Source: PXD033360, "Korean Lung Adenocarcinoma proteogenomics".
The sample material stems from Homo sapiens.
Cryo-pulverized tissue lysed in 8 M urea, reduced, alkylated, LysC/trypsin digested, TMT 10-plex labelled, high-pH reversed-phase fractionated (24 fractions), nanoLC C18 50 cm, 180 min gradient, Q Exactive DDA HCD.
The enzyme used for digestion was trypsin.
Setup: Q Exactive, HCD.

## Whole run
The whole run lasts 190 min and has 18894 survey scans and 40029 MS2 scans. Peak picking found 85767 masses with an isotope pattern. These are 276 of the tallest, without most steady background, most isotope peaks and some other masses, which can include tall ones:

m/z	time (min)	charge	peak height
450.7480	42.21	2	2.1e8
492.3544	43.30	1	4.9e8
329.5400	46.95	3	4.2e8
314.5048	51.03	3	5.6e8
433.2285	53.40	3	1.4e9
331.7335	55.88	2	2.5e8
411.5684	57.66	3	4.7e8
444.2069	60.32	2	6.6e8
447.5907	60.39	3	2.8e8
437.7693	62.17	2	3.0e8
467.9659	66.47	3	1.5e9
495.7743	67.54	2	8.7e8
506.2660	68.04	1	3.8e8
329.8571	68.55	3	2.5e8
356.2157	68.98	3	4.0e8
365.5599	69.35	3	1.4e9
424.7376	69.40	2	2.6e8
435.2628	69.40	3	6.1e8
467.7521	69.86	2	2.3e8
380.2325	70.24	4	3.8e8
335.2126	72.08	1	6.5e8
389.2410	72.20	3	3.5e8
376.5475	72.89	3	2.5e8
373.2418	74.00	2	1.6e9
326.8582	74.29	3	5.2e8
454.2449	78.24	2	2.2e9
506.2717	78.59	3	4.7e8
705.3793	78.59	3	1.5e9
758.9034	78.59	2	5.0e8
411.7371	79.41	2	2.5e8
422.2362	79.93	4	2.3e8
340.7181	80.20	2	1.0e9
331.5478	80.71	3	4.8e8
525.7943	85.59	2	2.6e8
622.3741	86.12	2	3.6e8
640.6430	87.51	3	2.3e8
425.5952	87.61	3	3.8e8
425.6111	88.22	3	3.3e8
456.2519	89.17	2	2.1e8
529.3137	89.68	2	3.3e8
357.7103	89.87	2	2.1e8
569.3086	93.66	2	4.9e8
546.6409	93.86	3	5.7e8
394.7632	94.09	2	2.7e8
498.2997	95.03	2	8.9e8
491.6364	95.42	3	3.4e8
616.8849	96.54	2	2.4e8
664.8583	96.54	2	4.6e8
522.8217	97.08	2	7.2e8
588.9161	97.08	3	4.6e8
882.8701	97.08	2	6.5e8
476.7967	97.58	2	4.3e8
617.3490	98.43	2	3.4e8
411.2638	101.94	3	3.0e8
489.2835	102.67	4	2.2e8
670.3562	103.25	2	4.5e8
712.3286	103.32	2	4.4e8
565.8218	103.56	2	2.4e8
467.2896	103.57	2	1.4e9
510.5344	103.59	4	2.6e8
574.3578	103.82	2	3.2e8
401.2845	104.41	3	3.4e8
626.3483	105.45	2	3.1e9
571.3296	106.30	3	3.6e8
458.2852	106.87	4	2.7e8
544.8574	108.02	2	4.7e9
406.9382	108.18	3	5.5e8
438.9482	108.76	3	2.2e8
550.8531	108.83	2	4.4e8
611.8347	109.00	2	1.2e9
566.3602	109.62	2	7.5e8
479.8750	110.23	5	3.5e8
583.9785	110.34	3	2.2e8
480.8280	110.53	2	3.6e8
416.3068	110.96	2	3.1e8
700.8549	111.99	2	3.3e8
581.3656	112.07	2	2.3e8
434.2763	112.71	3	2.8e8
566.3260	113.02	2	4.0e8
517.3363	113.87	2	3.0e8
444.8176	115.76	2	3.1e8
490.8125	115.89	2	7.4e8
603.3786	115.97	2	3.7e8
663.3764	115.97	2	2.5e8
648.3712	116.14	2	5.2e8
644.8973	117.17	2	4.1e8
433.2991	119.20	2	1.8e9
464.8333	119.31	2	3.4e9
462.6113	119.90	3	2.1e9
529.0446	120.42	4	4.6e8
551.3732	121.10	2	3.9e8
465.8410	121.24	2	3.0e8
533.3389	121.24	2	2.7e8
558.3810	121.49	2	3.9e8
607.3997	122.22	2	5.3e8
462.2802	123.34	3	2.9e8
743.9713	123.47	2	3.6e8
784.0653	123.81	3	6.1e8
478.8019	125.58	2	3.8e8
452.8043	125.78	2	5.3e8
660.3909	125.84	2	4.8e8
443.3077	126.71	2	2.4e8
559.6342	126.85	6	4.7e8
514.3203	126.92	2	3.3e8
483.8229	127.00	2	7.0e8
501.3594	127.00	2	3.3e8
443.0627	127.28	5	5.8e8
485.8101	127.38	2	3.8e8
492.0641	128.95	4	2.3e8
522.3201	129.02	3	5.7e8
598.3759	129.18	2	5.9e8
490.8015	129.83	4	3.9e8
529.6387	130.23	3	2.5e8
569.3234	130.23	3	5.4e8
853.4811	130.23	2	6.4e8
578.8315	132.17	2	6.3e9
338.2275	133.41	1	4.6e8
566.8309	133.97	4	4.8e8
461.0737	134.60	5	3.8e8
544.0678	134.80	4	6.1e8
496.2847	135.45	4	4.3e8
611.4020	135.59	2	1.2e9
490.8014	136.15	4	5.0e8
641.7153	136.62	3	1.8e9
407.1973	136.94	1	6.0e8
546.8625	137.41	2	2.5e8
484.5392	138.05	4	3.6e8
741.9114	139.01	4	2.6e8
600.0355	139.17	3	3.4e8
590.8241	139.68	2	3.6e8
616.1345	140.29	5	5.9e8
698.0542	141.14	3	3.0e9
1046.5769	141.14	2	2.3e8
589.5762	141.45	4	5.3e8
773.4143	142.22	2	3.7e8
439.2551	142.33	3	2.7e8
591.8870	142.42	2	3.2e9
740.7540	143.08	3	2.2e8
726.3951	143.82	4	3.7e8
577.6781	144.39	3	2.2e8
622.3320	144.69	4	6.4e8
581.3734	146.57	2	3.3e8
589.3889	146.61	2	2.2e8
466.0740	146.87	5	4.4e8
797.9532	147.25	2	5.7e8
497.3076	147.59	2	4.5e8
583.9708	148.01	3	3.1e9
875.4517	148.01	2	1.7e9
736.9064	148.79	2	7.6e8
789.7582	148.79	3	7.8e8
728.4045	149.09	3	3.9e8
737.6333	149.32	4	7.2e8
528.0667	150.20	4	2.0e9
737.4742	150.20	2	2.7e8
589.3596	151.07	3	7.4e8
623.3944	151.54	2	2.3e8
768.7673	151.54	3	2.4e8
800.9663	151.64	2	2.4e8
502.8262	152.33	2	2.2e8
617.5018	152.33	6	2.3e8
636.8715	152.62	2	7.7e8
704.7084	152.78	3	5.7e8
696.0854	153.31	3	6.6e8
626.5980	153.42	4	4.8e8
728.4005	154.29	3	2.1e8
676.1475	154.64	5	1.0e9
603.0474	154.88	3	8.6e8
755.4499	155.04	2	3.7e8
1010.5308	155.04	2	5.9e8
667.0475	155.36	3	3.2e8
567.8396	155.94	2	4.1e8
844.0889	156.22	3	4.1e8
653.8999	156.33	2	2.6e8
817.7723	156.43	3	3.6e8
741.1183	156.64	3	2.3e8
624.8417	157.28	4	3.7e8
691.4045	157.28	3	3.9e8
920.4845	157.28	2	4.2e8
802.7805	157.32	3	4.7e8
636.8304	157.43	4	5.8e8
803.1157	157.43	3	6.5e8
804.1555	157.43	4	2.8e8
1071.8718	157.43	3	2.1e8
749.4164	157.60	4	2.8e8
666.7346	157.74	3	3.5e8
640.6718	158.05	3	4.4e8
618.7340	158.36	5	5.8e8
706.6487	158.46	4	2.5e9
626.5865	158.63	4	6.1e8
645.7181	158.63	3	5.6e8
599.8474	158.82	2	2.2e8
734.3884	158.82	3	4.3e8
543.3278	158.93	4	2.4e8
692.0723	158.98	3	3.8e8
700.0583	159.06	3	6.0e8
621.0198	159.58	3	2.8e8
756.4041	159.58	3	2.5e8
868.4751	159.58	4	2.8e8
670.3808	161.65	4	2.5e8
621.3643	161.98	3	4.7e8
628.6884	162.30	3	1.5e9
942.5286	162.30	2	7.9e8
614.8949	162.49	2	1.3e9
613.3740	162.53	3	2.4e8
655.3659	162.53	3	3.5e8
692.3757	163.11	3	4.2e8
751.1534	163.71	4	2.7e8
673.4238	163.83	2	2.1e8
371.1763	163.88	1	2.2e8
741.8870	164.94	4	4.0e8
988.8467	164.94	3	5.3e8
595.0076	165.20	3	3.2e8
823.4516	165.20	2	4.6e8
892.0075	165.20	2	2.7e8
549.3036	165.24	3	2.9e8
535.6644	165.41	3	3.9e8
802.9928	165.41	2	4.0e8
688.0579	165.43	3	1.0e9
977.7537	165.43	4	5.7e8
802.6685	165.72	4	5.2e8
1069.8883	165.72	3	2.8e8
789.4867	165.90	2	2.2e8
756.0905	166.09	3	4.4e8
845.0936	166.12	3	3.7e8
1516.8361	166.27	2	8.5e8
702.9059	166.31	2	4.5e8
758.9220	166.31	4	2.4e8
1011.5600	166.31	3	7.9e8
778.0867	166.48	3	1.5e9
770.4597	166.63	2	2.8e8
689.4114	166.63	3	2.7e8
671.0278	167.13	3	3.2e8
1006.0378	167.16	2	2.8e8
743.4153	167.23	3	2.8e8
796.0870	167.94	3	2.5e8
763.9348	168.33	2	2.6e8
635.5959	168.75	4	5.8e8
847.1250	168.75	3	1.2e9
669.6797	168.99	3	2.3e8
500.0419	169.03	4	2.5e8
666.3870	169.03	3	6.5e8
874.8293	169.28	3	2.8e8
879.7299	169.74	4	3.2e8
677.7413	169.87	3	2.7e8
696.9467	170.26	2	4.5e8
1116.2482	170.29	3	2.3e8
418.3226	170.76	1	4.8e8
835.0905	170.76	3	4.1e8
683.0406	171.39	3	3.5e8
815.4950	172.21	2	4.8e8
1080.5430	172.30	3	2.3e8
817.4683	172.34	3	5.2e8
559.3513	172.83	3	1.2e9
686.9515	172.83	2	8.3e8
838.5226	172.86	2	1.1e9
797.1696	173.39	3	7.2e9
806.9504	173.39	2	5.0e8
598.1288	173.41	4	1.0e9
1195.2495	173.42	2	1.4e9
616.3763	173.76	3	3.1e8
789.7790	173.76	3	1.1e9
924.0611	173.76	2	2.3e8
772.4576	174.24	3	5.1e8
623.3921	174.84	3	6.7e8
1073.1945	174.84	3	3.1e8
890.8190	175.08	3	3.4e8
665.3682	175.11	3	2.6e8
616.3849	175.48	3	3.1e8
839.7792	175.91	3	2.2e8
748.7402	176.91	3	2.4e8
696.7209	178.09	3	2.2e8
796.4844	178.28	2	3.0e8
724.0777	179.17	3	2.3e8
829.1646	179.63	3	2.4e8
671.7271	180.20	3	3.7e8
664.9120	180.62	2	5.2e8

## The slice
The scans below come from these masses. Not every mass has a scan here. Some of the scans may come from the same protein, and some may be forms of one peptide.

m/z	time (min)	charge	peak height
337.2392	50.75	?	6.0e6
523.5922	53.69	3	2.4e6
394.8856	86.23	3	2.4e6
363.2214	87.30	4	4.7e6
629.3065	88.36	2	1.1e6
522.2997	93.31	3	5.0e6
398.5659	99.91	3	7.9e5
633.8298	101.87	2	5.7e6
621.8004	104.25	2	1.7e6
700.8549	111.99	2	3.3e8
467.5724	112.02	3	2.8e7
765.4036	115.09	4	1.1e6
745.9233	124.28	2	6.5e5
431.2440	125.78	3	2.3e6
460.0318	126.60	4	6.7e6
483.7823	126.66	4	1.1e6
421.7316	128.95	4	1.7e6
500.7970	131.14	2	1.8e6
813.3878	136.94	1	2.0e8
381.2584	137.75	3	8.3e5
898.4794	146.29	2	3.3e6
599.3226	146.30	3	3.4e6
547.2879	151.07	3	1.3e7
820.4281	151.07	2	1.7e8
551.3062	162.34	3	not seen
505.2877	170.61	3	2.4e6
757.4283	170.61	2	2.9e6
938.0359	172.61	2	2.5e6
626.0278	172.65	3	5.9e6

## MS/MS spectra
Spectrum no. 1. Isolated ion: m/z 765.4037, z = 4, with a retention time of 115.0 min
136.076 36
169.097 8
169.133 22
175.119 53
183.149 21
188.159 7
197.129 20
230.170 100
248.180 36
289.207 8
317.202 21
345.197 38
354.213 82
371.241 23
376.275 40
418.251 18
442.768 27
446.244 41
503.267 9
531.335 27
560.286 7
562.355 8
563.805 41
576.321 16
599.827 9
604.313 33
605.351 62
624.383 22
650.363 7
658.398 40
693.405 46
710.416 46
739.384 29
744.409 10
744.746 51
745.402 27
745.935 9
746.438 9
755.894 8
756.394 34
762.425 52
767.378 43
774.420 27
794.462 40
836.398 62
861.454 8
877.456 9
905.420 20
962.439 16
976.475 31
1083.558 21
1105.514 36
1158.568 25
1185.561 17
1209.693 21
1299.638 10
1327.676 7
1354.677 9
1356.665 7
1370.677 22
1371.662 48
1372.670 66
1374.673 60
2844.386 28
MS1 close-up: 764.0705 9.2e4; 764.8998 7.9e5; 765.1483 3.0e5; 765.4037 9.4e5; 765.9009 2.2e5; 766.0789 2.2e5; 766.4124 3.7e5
Sequences that fit:
- (+229.16)-STLQDSDEYSNPAPLPLDQHSRK(+229.16) via the M+2 peak 0.85
Annotated peaks:
y1 376.28
y5^2+ 442.77
y8 1209.69
y8^2+ 605.35
y10^2+ 710.42
y11^2+ 745.94
y12^2+ 794.46
y22^2+ 1370.68
b1 317.20
b2 418.25
b3 531.34
b5 774.42
b6 861.45
b7 976.48
b8 1105.51
a1 289.21
imm(Y) 136.08
intact tag 230.17
y11^2+ isotope 746.44

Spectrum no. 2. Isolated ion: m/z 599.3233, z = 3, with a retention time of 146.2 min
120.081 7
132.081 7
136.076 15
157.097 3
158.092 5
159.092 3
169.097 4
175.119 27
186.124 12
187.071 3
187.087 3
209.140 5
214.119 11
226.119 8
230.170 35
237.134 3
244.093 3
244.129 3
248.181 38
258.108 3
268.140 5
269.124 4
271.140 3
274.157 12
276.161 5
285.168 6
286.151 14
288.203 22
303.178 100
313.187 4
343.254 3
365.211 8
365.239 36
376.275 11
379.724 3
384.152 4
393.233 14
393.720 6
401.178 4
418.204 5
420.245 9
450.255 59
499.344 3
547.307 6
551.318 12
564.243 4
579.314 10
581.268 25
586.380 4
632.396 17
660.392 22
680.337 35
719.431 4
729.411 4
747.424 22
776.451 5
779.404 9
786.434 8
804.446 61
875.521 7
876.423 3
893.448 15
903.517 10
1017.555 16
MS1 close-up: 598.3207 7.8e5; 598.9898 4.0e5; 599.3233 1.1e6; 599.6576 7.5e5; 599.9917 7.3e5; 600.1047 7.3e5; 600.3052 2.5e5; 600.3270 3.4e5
Sequences that fit:
- (+229.16)-YGPLSGVNVVYDQR 0.99
Annotated peaks:
y1 175.12
y2 303.18
y3 418.20
y4 581.27
y5 680.34
y6 779.40
y7 893.45
b1 393.23
b2 450.26
b3 547.31
b4 660.39
b5 747.42
b6 804.45
b7 903.52
b8 1017.56
y1-NH3 158.09
y2-H2O 285.17
y2-NH3 286.15
y3-NH3 401.18
y4-NH3 564.24
y7-NH3 876.42
b5-H2O 729.41
b6-H2O 786.43
a1 365.24
a4 632.40
a5 719.43
a6 776.45
a7 875.52
internal GV 157.10
internal VN-CO 186.12
internal VN 214.12
internal SGV-H2O 226.12
internal DQ 244.09
internal SGV 244.13
internal GVN 271.14
internal VNV 313.19
imm(Y) 136.08
intact tag 230.17

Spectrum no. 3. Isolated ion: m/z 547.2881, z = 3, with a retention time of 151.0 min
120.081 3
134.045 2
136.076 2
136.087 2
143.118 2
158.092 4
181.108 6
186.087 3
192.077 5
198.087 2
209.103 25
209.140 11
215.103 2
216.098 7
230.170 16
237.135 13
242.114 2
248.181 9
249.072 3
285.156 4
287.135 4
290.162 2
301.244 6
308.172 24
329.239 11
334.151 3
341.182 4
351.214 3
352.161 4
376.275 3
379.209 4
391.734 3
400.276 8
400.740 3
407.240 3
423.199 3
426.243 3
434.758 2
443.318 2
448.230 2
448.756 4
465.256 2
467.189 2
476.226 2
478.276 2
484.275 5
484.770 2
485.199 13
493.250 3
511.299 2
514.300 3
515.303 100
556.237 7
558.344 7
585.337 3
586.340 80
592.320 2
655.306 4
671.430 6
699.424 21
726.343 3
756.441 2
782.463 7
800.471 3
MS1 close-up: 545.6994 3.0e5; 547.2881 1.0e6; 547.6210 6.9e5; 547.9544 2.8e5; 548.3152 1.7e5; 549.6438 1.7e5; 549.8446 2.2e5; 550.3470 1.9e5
Sequences that fit:
- (+229.16)-VADALTNAVAHVDD 0.99
Annotated peaks:
y1 134.05
y2 249.07
y4 485.20
y5 556.24
y6 655.31
y7 726.34
b1 329.24
b2 400.28
b3 515.30
b4 586.34
b5 699.42
b6 800.47
y4-H2O 467.19
b6-H2O 782.46
a1 301.24
a4 558.34
a5 671.43
internal NA-CO 158.09
internal AH-CO 181.11
internal NA 186.09
internal TN-H2O 198.09
internal AH 209.10
internal HV-CO 209.14
internal VD 215.10
internal TN 216.10
internal HV 237.14
internal NAV 285.16
internal TNA 287.14
internal VAH 308.17
internal HVD 352.16
internal AVAH 379.21
internal VAHV 407.24
internal AHVD 423.20
intact tag 230.17

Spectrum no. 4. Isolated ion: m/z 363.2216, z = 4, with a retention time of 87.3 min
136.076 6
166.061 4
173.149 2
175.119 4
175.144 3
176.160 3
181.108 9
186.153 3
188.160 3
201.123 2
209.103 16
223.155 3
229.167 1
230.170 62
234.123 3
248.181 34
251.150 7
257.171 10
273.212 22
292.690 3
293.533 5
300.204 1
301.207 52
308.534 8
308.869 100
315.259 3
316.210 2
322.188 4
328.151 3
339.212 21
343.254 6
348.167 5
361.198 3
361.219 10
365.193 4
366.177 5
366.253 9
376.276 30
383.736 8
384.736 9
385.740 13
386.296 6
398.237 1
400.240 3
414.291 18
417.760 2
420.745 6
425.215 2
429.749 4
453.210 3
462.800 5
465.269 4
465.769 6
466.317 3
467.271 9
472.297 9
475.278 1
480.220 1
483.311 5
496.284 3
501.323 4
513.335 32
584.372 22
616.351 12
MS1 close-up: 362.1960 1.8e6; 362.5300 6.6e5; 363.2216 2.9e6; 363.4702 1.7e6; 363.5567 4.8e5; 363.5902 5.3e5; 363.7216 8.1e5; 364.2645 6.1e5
Sequences that fit:
- (+229.16)-ALSDLHAHK(+229.16) 0.99
Annotated peaks:
y1 376.28
y2 513.34
y2^2+ 257.17
y3 584.37
y3^2+ 292.69
y4^2+ 361.22
y5^2+ 417.76
y6^2+ 475.28
b1 301.21
b2 414.29
b3 501.32
b4 616.35
b3-H2O 483.31
a1 273.21
a2 386.30
internal LHA 322.19
internal DLH 366.18
internal SDLH 453.21
intact tag 230.17

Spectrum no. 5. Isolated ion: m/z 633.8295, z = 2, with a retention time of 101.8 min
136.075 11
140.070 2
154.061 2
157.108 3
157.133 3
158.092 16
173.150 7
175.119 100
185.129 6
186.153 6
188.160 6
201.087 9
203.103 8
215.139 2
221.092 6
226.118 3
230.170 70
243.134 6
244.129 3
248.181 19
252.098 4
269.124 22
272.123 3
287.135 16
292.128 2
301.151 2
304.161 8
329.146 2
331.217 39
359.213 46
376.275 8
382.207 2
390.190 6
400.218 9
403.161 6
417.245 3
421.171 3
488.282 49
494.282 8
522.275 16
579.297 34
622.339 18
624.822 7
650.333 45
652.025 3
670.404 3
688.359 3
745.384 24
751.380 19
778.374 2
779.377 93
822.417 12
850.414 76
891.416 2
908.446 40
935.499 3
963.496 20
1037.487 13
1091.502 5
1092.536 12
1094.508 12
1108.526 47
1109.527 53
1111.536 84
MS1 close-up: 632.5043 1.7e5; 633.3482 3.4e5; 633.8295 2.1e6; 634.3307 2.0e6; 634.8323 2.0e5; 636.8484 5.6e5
Sequences that fit:
- (+229.16)-EYGAEALER 0.99
Annotated peaks:
y1 175.12
y2 304.16
y3 417.25
y4 488.28
y6 688.36
y7 745.38
y8 908.45
b1 359.21
b2 522.28
b3 579.30
b4 650.33
b5 779.38
b6 850.41
b7 963.50
b8 1092.54
y1-H2O 157.11
y1-NH3 158.09
y2-NH3 287.14
y3-NH3 400.22
y8-NH3 891.42
a1 331.22
a2 494.28
a4 622.34
a5 751.38
a6 822.42
a7 935.50
prec-H2O^2+ 624.82
internal AL-CO 157.13
internal AL 185.13
internal AE 201.09
internal LE-CO 215.14
internal YG 221.09
internal LE 243.13
internal AEA 272.12
internal YGA 292.13
internal GAEA 329.15
internal YGAE 421.17
imm(Y) 136.08
intact tag 230.17

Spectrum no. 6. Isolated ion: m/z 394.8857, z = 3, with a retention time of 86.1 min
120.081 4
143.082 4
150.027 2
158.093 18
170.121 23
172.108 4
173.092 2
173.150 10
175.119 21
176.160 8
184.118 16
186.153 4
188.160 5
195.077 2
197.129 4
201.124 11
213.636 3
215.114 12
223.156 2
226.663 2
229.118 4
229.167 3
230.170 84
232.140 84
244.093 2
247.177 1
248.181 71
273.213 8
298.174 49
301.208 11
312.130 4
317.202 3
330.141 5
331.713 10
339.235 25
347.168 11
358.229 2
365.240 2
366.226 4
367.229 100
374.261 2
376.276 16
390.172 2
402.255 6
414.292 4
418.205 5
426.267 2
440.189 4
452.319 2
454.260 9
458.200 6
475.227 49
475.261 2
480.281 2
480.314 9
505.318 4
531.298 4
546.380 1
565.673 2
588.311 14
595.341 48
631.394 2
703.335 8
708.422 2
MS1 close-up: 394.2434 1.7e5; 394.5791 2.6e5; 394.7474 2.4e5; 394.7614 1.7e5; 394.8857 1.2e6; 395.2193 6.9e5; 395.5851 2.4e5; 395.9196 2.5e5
Sequences that fit:
- (+229.16)-HIDIGADGR 0.99
Annotated peaks:
y1 175.12
y2 232.14
y3 347.17
y4 418.21
y5 475.23
y6 588.31
y7 703.34
b1 367.23
b1^2+ 184.12
b2 480.31
b3 595.34
b3^2+ 298.17
b4 708.42
y1-NH3 158.09
y2-NH3 215.11
y3-NH3 330.14
y5-NH3 458.20
a1 339.24
a2 452.32
internal ID-CO 201.12
internal ID 229.12
internal GAD 244.09
intact tag 230.17

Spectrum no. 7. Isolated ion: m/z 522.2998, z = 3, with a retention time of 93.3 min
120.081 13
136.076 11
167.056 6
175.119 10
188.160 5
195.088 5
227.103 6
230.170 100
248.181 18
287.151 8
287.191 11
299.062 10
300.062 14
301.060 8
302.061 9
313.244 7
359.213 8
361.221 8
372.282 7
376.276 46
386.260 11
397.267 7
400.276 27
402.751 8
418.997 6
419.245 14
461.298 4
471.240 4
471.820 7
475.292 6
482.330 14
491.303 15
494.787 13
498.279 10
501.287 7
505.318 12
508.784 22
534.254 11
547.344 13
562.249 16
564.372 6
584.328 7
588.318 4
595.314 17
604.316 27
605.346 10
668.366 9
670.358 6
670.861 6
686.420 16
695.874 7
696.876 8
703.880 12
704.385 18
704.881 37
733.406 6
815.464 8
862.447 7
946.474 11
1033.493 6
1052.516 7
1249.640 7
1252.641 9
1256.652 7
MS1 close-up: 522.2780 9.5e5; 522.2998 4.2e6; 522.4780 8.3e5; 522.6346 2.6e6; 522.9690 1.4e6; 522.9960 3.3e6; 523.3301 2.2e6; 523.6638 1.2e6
Sequences that fit:
- (+229.16)-GIFREQNDK(+229.16) 0.99
Annotated peaks:
y1 376.28
y2 491.30
y3 605.35
y4 733.41
y5 862.45
b1 287.19
b2 400.28
b3 547.34
b8^2+ 595.31
y3-NH3 588.32
b4-NH3 686.42
b5-NH3 815.46
a2 372.28
imm(F) 120.08
intact tag 230.17

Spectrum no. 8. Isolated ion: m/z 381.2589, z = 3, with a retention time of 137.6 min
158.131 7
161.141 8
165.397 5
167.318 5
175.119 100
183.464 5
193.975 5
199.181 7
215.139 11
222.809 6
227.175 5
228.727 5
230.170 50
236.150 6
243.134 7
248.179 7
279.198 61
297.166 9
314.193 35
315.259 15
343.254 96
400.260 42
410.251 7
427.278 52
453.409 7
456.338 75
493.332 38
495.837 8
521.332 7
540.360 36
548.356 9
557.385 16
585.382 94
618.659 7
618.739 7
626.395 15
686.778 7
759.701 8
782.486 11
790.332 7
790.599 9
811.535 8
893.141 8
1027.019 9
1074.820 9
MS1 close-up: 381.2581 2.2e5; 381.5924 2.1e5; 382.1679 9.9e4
Sequences that fit: unassigned

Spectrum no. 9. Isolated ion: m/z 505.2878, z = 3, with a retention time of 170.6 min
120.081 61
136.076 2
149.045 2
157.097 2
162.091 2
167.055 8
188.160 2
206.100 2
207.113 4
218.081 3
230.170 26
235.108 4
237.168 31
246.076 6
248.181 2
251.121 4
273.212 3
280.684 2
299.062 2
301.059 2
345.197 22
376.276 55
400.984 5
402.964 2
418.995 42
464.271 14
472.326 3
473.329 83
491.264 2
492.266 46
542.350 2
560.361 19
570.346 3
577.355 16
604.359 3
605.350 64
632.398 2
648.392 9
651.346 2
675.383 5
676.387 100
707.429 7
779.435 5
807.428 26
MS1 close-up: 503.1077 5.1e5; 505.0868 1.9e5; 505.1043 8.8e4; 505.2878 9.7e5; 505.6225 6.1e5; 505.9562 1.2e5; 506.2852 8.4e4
Sequences that fit:
- (+229.16)-DFLAMFSPK(+229.16) 0.99
Annotated peaks:
y1 376.28
y2 473.33
y2^2+ 237.17
y3 560.36
y3^2+ 280.68
y4 707.43
b1 345.20
b2 492.27
b3 605.35
b4 676.39
b5 807.43
y3-H2O 542.35
a2 464.27
a3 577.36
a4 648.39
a5 779.44
internal FS-CO 207.11
internal FS 235.11
imm(F) 120.08
intact tag 230.17

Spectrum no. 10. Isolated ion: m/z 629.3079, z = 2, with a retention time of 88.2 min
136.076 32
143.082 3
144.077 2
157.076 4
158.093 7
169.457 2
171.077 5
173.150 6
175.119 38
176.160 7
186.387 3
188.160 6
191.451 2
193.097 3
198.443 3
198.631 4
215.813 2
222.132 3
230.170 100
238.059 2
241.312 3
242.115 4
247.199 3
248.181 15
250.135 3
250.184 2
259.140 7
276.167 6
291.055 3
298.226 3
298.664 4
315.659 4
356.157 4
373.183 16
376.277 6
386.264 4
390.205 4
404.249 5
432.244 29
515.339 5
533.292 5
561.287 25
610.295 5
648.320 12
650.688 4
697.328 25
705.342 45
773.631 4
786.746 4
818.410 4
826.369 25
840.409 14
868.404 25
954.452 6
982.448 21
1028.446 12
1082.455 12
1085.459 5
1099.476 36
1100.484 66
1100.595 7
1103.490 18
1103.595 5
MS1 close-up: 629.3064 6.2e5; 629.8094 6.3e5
Sequences that fit:
- (+229.16)-W(+15.99)ESGYNTR 0.90
Annotated peaks:
y1 175.12
y2 276.17
y5 610.30
y6 697.33
y7 826.37
b1 432.24
b2 561.29
b3 648.32
b4 705.34
b5 868.40
b6 982.45
y1-NH3 158.09
y2-NH3 259.14
y3-NH3 373.18
a1 404.25
a2 533.29
a5 840.41
a6 954.45
imm(Y) 136.08
intact tag 230.17

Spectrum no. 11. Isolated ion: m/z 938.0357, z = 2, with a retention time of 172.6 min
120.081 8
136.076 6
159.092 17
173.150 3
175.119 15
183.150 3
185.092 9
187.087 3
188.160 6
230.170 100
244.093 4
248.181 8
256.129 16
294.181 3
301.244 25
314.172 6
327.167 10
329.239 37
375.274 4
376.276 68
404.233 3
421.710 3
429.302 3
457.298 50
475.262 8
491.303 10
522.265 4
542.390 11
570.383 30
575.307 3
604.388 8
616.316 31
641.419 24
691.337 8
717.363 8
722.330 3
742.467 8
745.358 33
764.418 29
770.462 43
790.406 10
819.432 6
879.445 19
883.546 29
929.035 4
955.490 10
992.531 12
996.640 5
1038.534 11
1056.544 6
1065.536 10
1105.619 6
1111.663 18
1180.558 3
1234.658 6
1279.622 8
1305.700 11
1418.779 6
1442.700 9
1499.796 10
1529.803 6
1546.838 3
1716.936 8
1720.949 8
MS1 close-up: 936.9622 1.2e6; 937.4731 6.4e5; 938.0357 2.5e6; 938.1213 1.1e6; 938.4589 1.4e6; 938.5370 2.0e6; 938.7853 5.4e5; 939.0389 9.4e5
Sequences that fit:
- (+229.16)-VQLAELIDC(+57.02)LDK(+229.16) 0.99
Annotated peaks:
y1 376.28
y2 491.30
y3 604.39
y4 764.42
y5 879.45
y6 992.53
y7 1105.62
y8 1234.66
y9 1305.70
y10 1418.78
y11 1546.84
b1 329.24
b2 457.30
b3 570.38
b4 641.42
b5 770.46
b6 883.55
b7 996.64
b8 1111.66
b11 1499.80
y11-NH3 1529.80
a1 301.24
a2 429.30
a3 542.39
a5 742.47
prec-H2O^2+ 929.04
internal LAE 314.17
intact tag 230.17

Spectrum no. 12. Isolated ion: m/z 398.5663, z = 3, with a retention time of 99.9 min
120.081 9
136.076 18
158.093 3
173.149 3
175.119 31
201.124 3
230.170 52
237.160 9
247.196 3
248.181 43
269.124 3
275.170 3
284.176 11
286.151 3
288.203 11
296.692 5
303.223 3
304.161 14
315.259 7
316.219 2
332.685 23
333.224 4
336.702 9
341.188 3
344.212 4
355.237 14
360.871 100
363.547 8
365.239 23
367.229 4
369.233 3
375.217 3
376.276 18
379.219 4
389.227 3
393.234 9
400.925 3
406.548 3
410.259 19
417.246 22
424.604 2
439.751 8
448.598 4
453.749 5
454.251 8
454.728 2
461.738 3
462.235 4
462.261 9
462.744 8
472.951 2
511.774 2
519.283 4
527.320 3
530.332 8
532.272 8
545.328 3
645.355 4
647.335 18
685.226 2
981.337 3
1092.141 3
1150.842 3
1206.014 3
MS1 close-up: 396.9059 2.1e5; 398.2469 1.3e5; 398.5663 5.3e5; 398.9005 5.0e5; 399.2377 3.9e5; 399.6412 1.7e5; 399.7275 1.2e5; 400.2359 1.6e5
Sequences that fit:
- (+229.16)-YRDIERL 0.95
Annotated peaks:
y2 288.20
y3 417.25
y4 530.33
y5 645.36
b1 393.23
b2^2+ 275.17
b3^2+ 332.69
b4^2+ 389.23
b5^2+ 453.75
b3-NH3 647.34
a1 365.24
imm(Y) 136.08
intact tag 230.17

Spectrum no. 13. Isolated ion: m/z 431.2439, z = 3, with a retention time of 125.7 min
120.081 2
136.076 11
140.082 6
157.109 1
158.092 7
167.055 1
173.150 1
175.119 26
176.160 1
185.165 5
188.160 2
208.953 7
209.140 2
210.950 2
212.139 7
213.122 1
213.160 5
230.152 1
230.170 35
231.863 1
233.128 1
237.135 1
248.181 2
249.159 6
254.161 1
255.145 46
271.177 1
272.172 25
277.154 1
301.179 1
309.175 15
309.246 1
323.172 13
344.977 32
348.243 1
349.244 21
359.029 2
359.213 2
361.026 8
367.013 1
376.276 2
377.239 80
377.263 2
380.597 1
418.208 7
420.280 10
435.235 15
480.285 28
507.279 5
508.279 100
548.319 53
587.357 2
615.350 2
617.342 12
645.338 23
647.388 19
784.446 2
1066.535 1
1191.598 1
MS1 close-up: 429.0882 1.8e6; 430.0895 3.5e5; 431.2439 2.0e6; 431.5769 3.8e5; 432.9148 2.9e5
Sequences that fit:
- (+229.16)-FMHVLYPR 0.99
Annotated peaks:
y1 175.12
y2 272.17
y3 435.24
y4 548.32
y5 647.39
y6 784.45
b1 377.24
b2 508.28
b3 645.34
b3^2+ 323.17
y1-H2O 157.11
y1-NH3 158.09
y2-H2O 254.16
y2-NH3 255.15
y3-NH3 418.21
a1 349.24
a2 480.29
a3 617.34
internal VL-CO 185.17
internal HV-CO 209.14
internal VL 213.16
internal HV 237.14
internal LY-CO 249.16
internal LY 277.15
imm(F) 120.08
imm(Y) 136.08
intact tag 230.17

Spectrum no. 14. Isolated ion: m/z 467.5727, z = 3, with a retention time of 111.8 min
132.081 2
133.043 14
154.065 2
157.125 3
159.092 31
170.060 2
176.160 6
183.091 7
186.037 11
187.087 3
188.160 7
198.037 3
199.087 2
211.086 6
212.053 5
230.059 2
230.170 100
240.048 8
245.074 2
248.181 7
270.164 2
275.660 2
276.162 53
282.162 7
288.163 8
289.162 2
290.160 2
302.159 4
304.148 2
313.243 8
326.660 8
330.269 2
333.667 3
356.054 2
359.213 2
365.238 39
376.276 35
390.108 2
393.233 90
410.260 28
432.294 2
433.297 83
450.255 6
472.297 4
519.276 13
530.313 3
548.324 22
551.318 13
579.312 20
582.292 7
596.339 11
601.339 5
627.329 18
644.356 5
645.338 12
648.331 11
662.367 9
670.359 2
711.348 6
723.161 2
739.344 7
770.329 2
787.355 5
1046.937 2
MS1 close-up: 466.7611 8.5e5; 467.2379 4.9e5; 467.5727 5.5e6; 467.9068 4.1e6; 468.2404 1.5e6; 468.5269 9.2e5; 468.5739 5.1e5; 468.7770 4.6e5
Sequences that fit:
- (+229.16)-YWC(+57.02)NDGK(+229.16) 0.99
Annotated peaks:
y1 376.28
y2 433.30
y3 548.32
y4 662.37
b1 393.23
b2 579.31
b3 739.34
y3-H2O 530.31
y4-H2O 644.36
y4-NH3 645.34
a1 365.24
a2 551.32
a3 711.35
internal C(+57.02)ND 390.11
imm(C(cam)) 133.04
imm(W) 159.09
intact tag 230.17

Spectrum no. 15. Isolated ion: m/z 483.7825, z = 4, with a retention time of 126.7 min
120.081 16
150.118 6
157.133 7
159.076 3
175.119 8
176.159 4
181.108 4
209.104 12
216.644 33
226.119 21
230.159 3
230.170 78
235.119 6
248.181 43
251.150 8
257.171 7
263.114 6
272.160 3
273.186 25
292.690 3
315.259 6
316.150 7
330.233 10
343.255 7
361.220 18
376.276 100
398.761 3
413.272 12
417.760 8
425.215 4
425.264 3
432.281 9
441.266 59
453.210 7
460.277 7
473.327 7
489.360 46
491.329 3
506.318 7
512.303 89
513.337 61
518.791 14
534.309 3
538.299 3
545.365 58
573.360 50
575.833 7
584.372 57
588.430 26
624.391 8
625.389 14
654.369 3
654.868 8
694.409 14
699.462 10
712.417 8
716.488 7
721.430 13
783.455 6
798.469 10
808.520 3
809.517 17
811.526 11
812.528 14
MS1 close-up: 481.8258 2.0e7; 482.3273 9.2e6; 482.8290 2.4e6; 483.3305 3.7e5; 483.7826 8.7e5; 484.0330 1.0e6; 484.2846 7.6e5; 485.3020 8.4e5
Relative to scan 4, the neutral mass is about 482.24 Da heavier. Shared peaks include that scan's y1, y2, y2^2+, y3, y3^2+, y4^2+ and y5^2+. Shifted by that mass: that scan's b1 to 783.46 (b6 here).
Sequences that fit:
- (+229.16)-PNALSALSDLHAHK(+229.16) 0.99
Annotated peaks:
y1 376.28
y2 513.34
y2^2+ 257.17
y3 584.37
y3^2+ 292.69
y4 721.43
y4^2+ 361.22
y5^2+ 417.76
y7^2+ 518.79
y10^2+ 654.37
b2 441.27
b3 512.30
b4 625.39
b5 712.42
b6 783.46
b5-H2O 694.41
a2 413.27
internal SA 159.08
internal HA-CO 181.11
internal HA 209.10
internal LH 251.15
internal ALS 272.16
internal LSD 316.15
internal SDLH 453.21
intact tag 230.17

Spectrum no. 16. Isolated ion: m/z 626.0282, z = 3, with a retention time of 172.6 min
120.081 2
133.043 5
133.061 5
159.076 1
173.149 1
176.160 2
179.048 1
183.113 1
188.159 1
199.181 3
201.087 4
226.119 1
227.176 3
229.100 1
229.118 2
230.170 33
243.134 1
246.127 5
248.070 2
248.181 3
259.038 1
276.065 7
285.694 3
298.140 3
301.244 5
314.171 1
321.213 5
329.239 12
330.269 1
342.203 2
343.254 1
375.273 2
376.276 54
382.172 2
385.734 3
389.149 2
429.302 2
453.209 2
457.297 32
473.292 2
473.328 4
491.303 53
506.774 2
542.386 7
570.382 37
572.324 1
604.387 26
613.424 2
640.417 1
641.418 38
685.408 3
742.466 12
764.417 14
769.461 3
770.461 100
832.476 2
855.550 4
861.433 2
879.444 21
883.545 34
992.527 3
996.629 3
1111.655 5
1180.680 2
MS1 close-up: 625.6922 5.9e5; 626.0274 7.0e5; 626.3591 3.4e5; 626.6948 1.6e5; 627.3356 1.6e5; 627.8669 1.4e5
Sequences that fit:
- (+229.16)-VQLAELIDC(+57.02)LDK(+229.16) via the M+1 peak 0.99
Annotated peaks:
y1 376.28
y2 491.30
y3 604.39
y4 764.42
y5 879.44
y6 992.53
b1 329.24
b2 457.30
b3 570.38
b4 641.42
b5 770.46
b6 883.55
b7 996.63
b8 1111.66
y2-H2O 473.29
y5-H2O 861.43
a1 301.24
a2 429.30
a3 542.39
a4 613.42
a5 742.47
a6 855.55
internal LI-CO 199.18
internal AE 201.09
internal LI 227.18
internal ID 229.12
internal EL 243.13
internal DC(+57.02)-CO 248.07
internal DC(+57.02) 276.07
internal LAE 314.17
internal LID 342.20
internal IDC(+57.02) 389.15
imm(C(cam)) 133.04
intact tag 230.17

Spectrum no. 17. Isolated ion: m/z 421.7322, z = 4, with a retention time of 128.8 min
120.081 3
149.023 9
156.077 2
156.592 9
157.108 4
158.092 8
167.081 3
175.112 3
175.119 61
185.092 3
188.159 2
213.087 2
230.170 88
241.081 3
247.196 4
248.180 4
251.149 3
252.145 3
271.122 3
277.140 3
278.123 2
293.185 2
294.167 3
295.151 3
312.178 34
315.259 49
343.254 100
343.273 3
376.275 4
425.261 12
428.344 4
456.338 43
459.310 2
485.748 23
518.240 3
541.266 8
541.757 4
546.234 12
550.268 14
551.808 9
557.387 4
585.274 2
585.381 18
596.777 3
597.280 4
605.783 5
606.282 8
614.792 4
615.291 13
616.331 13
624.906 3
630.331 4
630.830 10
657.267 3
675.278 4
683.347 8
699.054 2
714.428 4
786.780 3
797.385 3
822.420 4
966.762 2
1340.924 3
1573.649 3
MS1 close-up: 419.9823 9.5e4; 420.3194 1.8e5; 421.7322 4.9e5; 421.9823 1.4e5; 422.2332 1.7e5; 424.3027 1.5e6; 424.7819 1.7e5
Sequences that fit:
- (+229.16)-ILEEMREEIHR 0.99
Annotated peaks:
y1 175.12
y2 312.18
y2^2+ 156.59
y3 425.26
y5 683.35
y7^2+ 485.75
y8^2+ 550.27
y9^2+ 614.79
b1 343.25
b2 456.34
b3 585.38
b4 714.43
b8^2+ 630.33
y1-H2O 157.11
y1-NH3 158.09
y2-H2O 294.17
y2-NH3 295.15
y6-NH3 822.42
y8-H2O^2+ 541.27
y8-NH3^2+ 541.76
y9-H2O^2+ 605.78
y9-NH3^2+ 606.28
a1 315.26
a2 428.34
a3 557.39
internal IH 251.15
internal EEMR 546.23
intact tag 230.17

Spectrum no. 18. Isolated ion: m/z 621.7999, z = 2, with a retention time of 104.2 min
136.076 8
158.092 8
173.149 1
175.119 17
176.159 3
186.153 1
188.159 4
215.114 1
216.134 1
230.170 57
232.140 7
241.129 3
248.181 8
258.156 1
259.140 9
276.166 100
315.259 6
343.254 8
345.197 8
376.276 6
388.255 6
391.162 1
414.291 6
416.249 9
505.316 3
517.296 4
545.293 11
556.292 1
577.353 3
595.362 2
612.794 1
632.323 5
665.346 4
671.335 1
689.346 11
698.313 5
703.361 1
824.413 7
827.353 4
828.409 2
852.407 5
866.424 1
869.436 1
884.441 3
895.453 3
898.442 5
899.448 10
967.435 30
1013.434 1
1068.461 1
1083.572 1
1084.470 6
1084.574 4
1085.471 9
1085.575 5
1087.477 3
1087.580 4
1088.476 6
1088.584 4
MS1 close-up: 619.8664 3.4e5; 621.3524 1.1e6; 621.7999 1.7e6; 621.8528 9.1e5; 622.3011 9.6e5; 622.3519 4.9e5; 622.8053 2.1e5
Relative to scan 10, this peptide measures about 15.02 Da lighter. The peaks in common include that scan's y1 and y2. Moved by the same mass: scan 10's b6 to 967.44.
Sequences that fit:
- (+229.16)-WESGYN(+0.98)TR 0.99
Annotated peaks:
y1 175.12
y2 276.17
y6 698.31
y7 827.35
b1 416.25
b2 545.29
b3 632.32
b4 689.35
b5 852.41
b6 967.44
y1-NH3 158.09
y2-H2O 258.16
y2-NH3 259.14
b4-H2O 671.34
a1 388.26
a2 517.30
a5 824.41
prec-H2O^2+ 612.79
imm(Y) 136.08
intact tag 230.17

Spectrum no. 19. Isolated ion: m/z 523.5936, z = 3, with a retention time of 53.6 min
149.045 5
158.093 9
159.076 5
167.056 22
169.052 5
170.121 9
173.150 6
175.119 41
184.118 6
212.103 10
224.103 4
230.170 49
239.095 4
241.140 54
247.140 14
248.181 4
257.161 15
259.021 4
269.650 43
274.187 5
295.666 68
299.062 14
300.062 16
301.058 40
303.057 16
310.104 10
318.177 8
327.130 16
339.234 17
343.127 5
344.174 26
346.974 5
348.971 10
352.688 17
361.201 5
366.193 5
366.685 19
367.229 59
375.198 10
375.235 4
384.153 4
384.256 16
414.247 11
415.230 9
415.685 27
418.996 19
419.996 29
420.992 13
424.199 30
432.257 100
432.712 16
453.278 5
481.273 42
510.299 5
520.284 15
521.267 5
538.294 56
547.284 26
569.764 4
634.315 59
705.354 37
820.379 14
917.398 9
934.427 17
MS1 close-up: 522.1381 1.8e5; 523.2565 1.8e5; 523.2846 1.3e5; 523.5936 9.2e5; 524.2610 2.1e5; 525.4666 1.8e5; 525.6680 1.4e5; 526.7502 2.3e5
Sequences that fit:
- (+229.16)-HNGPNDASDGTVR 0.99
Annotated peaks:
y1 175.12
y2 274.19
y3 375.24
y4 432.26
y5 547.28
y6 634.32
y7 705.35
y8 820.38
y9 934.43
b1 367.23
b1^2+ 184.12
b2 481.27
b2^2+ 241.14
b3 538.29
b3^2+ 269.65
b4^2+ 318.18
b5^2+ 375.20
b6^2+ 432.71
y1-NH3 158.09
y2-NH3 257.16
y4-H2O 414.25
y4-NH3 415.23
y7-H2O^2+ 344.17
y9-NH3 917.40
b3-H2O 520.28
b3-NH3 521.27
b5-H2O^2+ 366.19
b5-NH3^2+ 366.69
b6-NH3^2+ 424.20
a1 339.23
a2 453.28
a3 510.30
internal AS 159.08
internal PN 212.10
internal PND 327.13
internal GPND 384.15
intact tag 230.17

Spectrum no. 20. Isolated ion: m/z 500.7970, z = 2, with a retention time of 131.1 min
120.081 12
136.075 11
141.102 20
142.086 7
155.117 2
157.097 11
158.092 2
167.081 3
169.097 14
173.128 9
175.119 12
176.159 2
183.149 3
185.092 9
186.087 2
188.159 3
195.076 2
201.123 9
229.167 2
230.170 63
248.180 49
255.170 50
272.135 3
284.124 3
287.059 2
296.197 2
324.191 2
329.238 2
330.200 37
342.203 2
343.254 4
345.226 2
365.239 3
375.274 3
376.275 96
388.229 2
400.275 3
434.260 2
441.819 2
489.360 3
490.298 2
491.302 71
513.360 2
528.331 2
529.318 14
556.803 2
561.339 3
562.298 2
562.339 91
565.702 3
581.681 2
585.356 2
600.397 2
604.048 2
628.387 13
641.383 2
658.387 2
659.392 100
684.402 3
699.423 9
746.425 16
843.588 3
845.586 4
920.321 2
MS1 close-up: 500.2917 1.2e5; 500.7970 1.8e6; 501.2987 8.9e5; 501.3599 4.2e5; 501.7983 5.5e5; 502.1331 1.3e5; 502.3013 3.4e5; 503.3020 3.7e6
Sequences that fit:
- (+42.01)-VLSPADK(+229.16) 0.99
Annotated peaks:
y1 376.28
y2 491.30
y3 562.34
y4 659.39
y4^2+ 330.20
y5 746.43
b1 142.09
b2 255.17
b3 342.20
y4-H2O 641.38
b3-H2O 324.19
internal PA-CO 141.10
internal SP-CO 157.10
internal SP-H2O 167.08
internal PA 169.10
internal LS-CO 173.13
internal SP 185.09
internal LS 201.12
internal PAD 284.12
intact tag 230.17

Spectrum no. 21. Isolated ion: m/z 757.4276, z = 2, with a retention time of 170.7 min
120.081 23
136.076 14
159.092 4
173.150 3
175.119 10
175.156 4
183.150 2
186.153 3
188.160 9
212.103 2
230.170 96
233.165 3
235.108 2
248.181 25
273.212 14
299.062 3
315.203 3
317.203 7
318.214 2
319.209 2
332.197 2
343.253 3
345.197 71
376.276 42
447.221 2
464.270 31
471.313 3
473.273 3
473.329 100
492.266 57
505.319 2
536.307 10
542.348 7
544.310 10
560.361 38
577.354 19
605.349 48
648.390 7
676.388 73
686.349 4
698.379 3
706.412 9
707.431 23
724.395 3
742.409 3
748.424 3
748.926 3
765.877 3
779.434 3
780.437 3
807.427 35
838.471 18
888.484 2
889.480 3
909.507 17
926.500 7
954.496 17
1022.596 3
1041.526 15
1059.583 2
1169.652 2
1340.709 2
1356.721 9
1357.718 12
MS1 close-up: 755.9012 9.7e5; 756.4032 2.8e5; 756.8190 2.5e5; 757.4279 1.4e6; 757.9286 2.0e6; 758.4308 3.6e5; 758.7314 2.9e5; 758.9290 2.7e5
Same neutral mass as scan 9, at another charge and at about the same time. The peaks in common include scan 9's b2, b3, b4, b5, y1, y2, y3 and y4.
Sequences that fit:
- (+229.16)-DFLAMFSPK(+229.16) 0.99
Annotated peaks:
y1 376.28
y2 473.33
y3 560.36
y4 707.43
y5 838.47
y6 909.51
y7 1022.60
y8 1169.65
b1 345.20
b2 492.27
b3 605.35
b4 676.39
b5 807.43
b6 954.50
b7 1041.53
y3-H2O 542.35
a1 317.20
a2 464.27
a3 577.35
a4 648.39
a5 779.43
a6 926.50
prec-H2O^2+ 748.42
internal FS 235.11
internal FLA 332.20
imm(F) 120.08
intact tag 230.17
prec-H2O^2+ isotope 748.93

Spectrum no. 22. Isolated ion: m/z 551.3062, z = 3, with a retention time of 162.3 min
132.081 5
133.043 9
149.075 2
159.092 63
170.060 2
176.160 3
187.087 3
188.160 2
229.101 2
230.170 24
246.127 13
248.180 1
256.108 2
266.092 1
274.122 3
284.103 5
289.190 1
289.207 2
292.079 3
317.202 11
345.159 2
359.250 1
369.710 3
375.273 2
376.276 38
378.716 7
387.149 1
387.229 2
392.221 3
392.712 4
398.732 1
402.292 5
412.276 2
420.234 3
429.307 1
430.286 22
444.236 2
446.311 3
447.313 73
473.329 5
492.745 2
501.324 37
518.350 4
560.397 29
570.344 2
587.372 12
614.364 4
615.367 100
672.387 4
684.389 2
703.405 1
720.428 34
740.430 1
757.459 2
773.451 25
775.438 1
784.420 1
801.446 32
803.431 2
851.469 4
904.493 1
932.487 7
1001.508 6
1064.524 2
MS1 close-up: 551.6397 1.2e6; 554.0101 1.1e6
Sequences that fit:
- (+229.16)-SLANWMC(+57.02)LAK(+229.16) 0.99
Annotated peaks:
y1 376.28
y2 447.31
y3 560.40
y4 720.43
y5 851.47
b1 317.20
b2 430.29
b3 501.32
b4 615.37
b5 801.45
b6 932.49
y1-NH3 359.25
y4-NH3 703.41
b2-H2O 412.28
b5-NH3 784.42
a1 289.21
a2 402.29
a3 473.33
a4 587.37
a5 773.45
a6 904.49
internal C(+57.02)L-CO 246.13
internal C(+57.02)L 274.12
internal MC(+57.02) 292.08
internal C(+57.02)LA 345.16
imm(C(cam)) 133.04
imm(W) 159.09
intact tag 230.17

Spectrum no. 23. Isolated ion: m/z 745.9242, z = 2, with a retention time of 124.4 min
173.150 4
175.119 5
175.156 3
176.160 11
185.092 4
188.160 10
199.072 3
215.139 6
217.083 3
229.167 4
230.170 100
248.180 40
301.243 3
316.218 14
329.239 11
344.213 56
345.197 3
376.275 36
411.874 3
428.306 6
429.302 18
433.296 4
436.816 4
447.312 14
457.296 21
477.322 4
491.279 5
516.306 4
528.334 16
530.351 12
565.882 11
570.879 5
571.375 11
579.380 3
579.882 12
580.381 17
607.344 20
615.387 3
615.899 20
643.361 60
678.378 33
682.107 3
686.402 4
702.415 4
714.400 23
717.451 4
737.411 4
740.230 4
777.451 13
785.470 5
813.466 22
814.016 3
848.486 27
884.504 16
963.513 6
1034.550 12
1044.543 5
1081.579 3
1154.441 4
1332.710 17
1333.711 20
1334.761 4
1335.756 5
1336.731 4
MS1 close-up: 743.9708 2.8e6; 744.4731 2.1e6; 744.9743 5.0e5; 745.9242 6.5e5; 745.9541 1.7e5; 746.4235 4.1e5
Sequences that fit:
- (+229.16)-NIADAVAC(+57.02)AK(+229.16) 0.99
Annotated peaks:
y1 376.28
y2 447.31
y3 607.34
y4 678.38
y5 777.45
y6 848.49
y7 963.51
y8 1034.55
b1 344.21
b2 457.30
b3 528.33
b4 643.36
b5 714.40
b6 813.47
b7 884.50
b8 1044.54
a1 316.22
a2 429.30
a5 686.40
a6 785.47
prec-NH3^2+ 737.41
intact tag 230.17

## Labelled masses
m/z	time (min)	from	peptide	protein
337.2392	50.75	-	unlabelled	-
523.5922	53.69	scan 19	(+229.16)-HNGPNDASDGTVR	HNRNPH3
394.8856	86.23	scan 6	(+229.16)-HIDIGADGR	HNRNPH3
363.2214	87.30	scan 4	(+229.16)-ALSDLHAHK(+229.16)	HBA1 (or a close relative)
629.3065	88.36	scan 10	(+229.16)-W(+15.99)ESGYNTR	LYZ
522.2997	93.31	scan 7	(+229.16)-GIFREQNDK(+229.16)	LPXN
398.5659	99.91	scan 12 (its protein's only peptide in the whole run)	(+229.16)-YRDIERL	EXT1 (rests on one peptide)
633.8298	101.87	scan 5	(+229.16)-EYGAEALER	HBA1 (or a close relative)
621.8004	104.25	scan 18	(+229.16)-WESGYN(+0.98)TR	LYZ
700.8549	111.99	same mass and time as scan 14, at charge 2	(+229.16)-YWC(+57.02)NDGK(+229.16)	LYZ
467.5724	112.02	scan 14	(+229.16)-YWC(+57.02)NDGK(+229.16)	LYZ
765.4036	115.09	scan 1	(+229.16)-STLQDSDEYSNPAPLPLDQHSRK(+229.16) via the M+2 peak	LPXN
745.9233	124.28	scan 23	(+229.16)-NIADAVAC(+57.02)AK(+229.16)	LYZ
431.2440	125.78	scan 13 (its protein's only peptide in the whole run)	(+229.16)-FMHVLYPR	YIPF6 (rests on one peptide)
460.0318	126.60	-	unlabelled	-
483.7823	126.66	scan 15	(+229.16)-PNALSALSDLHAHK(+229.16)	HBA1 (or a close relative)
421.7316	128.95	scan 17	(+229.16)-ILEEMREEIHR	BPTF
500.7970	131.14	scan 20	(+42.01)-VLSPADK(+229.16)	HBA1 (or a close relative)
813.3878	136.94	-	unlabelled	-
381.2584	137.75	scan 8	unlabelled	-
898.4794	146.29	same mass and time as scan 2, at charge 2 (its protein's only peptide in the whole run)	(+229.16)-YGPLSGVNVVYDQR	TRA2A (rests on one peptide)
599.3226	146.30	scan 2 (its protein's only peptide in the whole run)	(+229.16)-YGPLSGVNVVYDQR	TRA2A (rests on one peptide)
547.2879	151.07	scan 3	(+229.16)-VADALTNAVAHVDD	HBA1 (or a close relative)
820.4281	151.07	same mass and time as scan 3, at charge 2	(+229.16)-VADALTNAVAHVDD	HBA1 (or a close relative)
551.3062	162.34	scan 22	(+229.16)-SLANWMC(+57.02)LAK(+229.16)	LYZ
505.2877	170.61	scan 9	(+229.16)-DFLAMFSPK(+229.16)	LPXN
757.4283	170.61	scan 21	(+229.16)-DFLAMFSPK(+229.16)	LPXN
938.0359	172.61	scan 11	(+229.16)-VQLAELIDC(+57.02)LDK(+229.16)	BPTF
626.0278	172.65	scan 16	(+229.16)-VQLAELIDC(+57.02)LDK(+229.16) via the M+1 peak	BPTF

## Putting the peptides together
- Scans 1, 7, 9 and 21: 3 peptides of Leupaxin (LPXN, O60711). These scans cover residues 14-36, 261-269 and 365-373 of its 386 residues.
- Scans 3, 4, 5, 15 and 20: 5 peptides of Hemoglobin subunit alpha (HBA1, P69905). These scans cover residues 2-8, 24-32, 63-76 and 78-91 of its 142 residues.
- Scans 6 and 19: 2 peptides of Heterogeneous nuclear ribonucleoprotein H3 (HNRNPH3, P31942). These scans cover residues 7-19 and 224-232 of its 346 residues.
- Scans 10, 14, 18, 22 and 23: 4 peptides of Lysozyme C (LYZ, P61626). These scans cover residues 42-59, 81-87 and 106-115 of its 148 residues.
- Scans 11, 16 and 17: 2 peptides of Nucleosome-remodeling factor subunit BPTF (BPTF, Q12830). These scans cover residues 498-509 and 519-529 of its 3046 residues.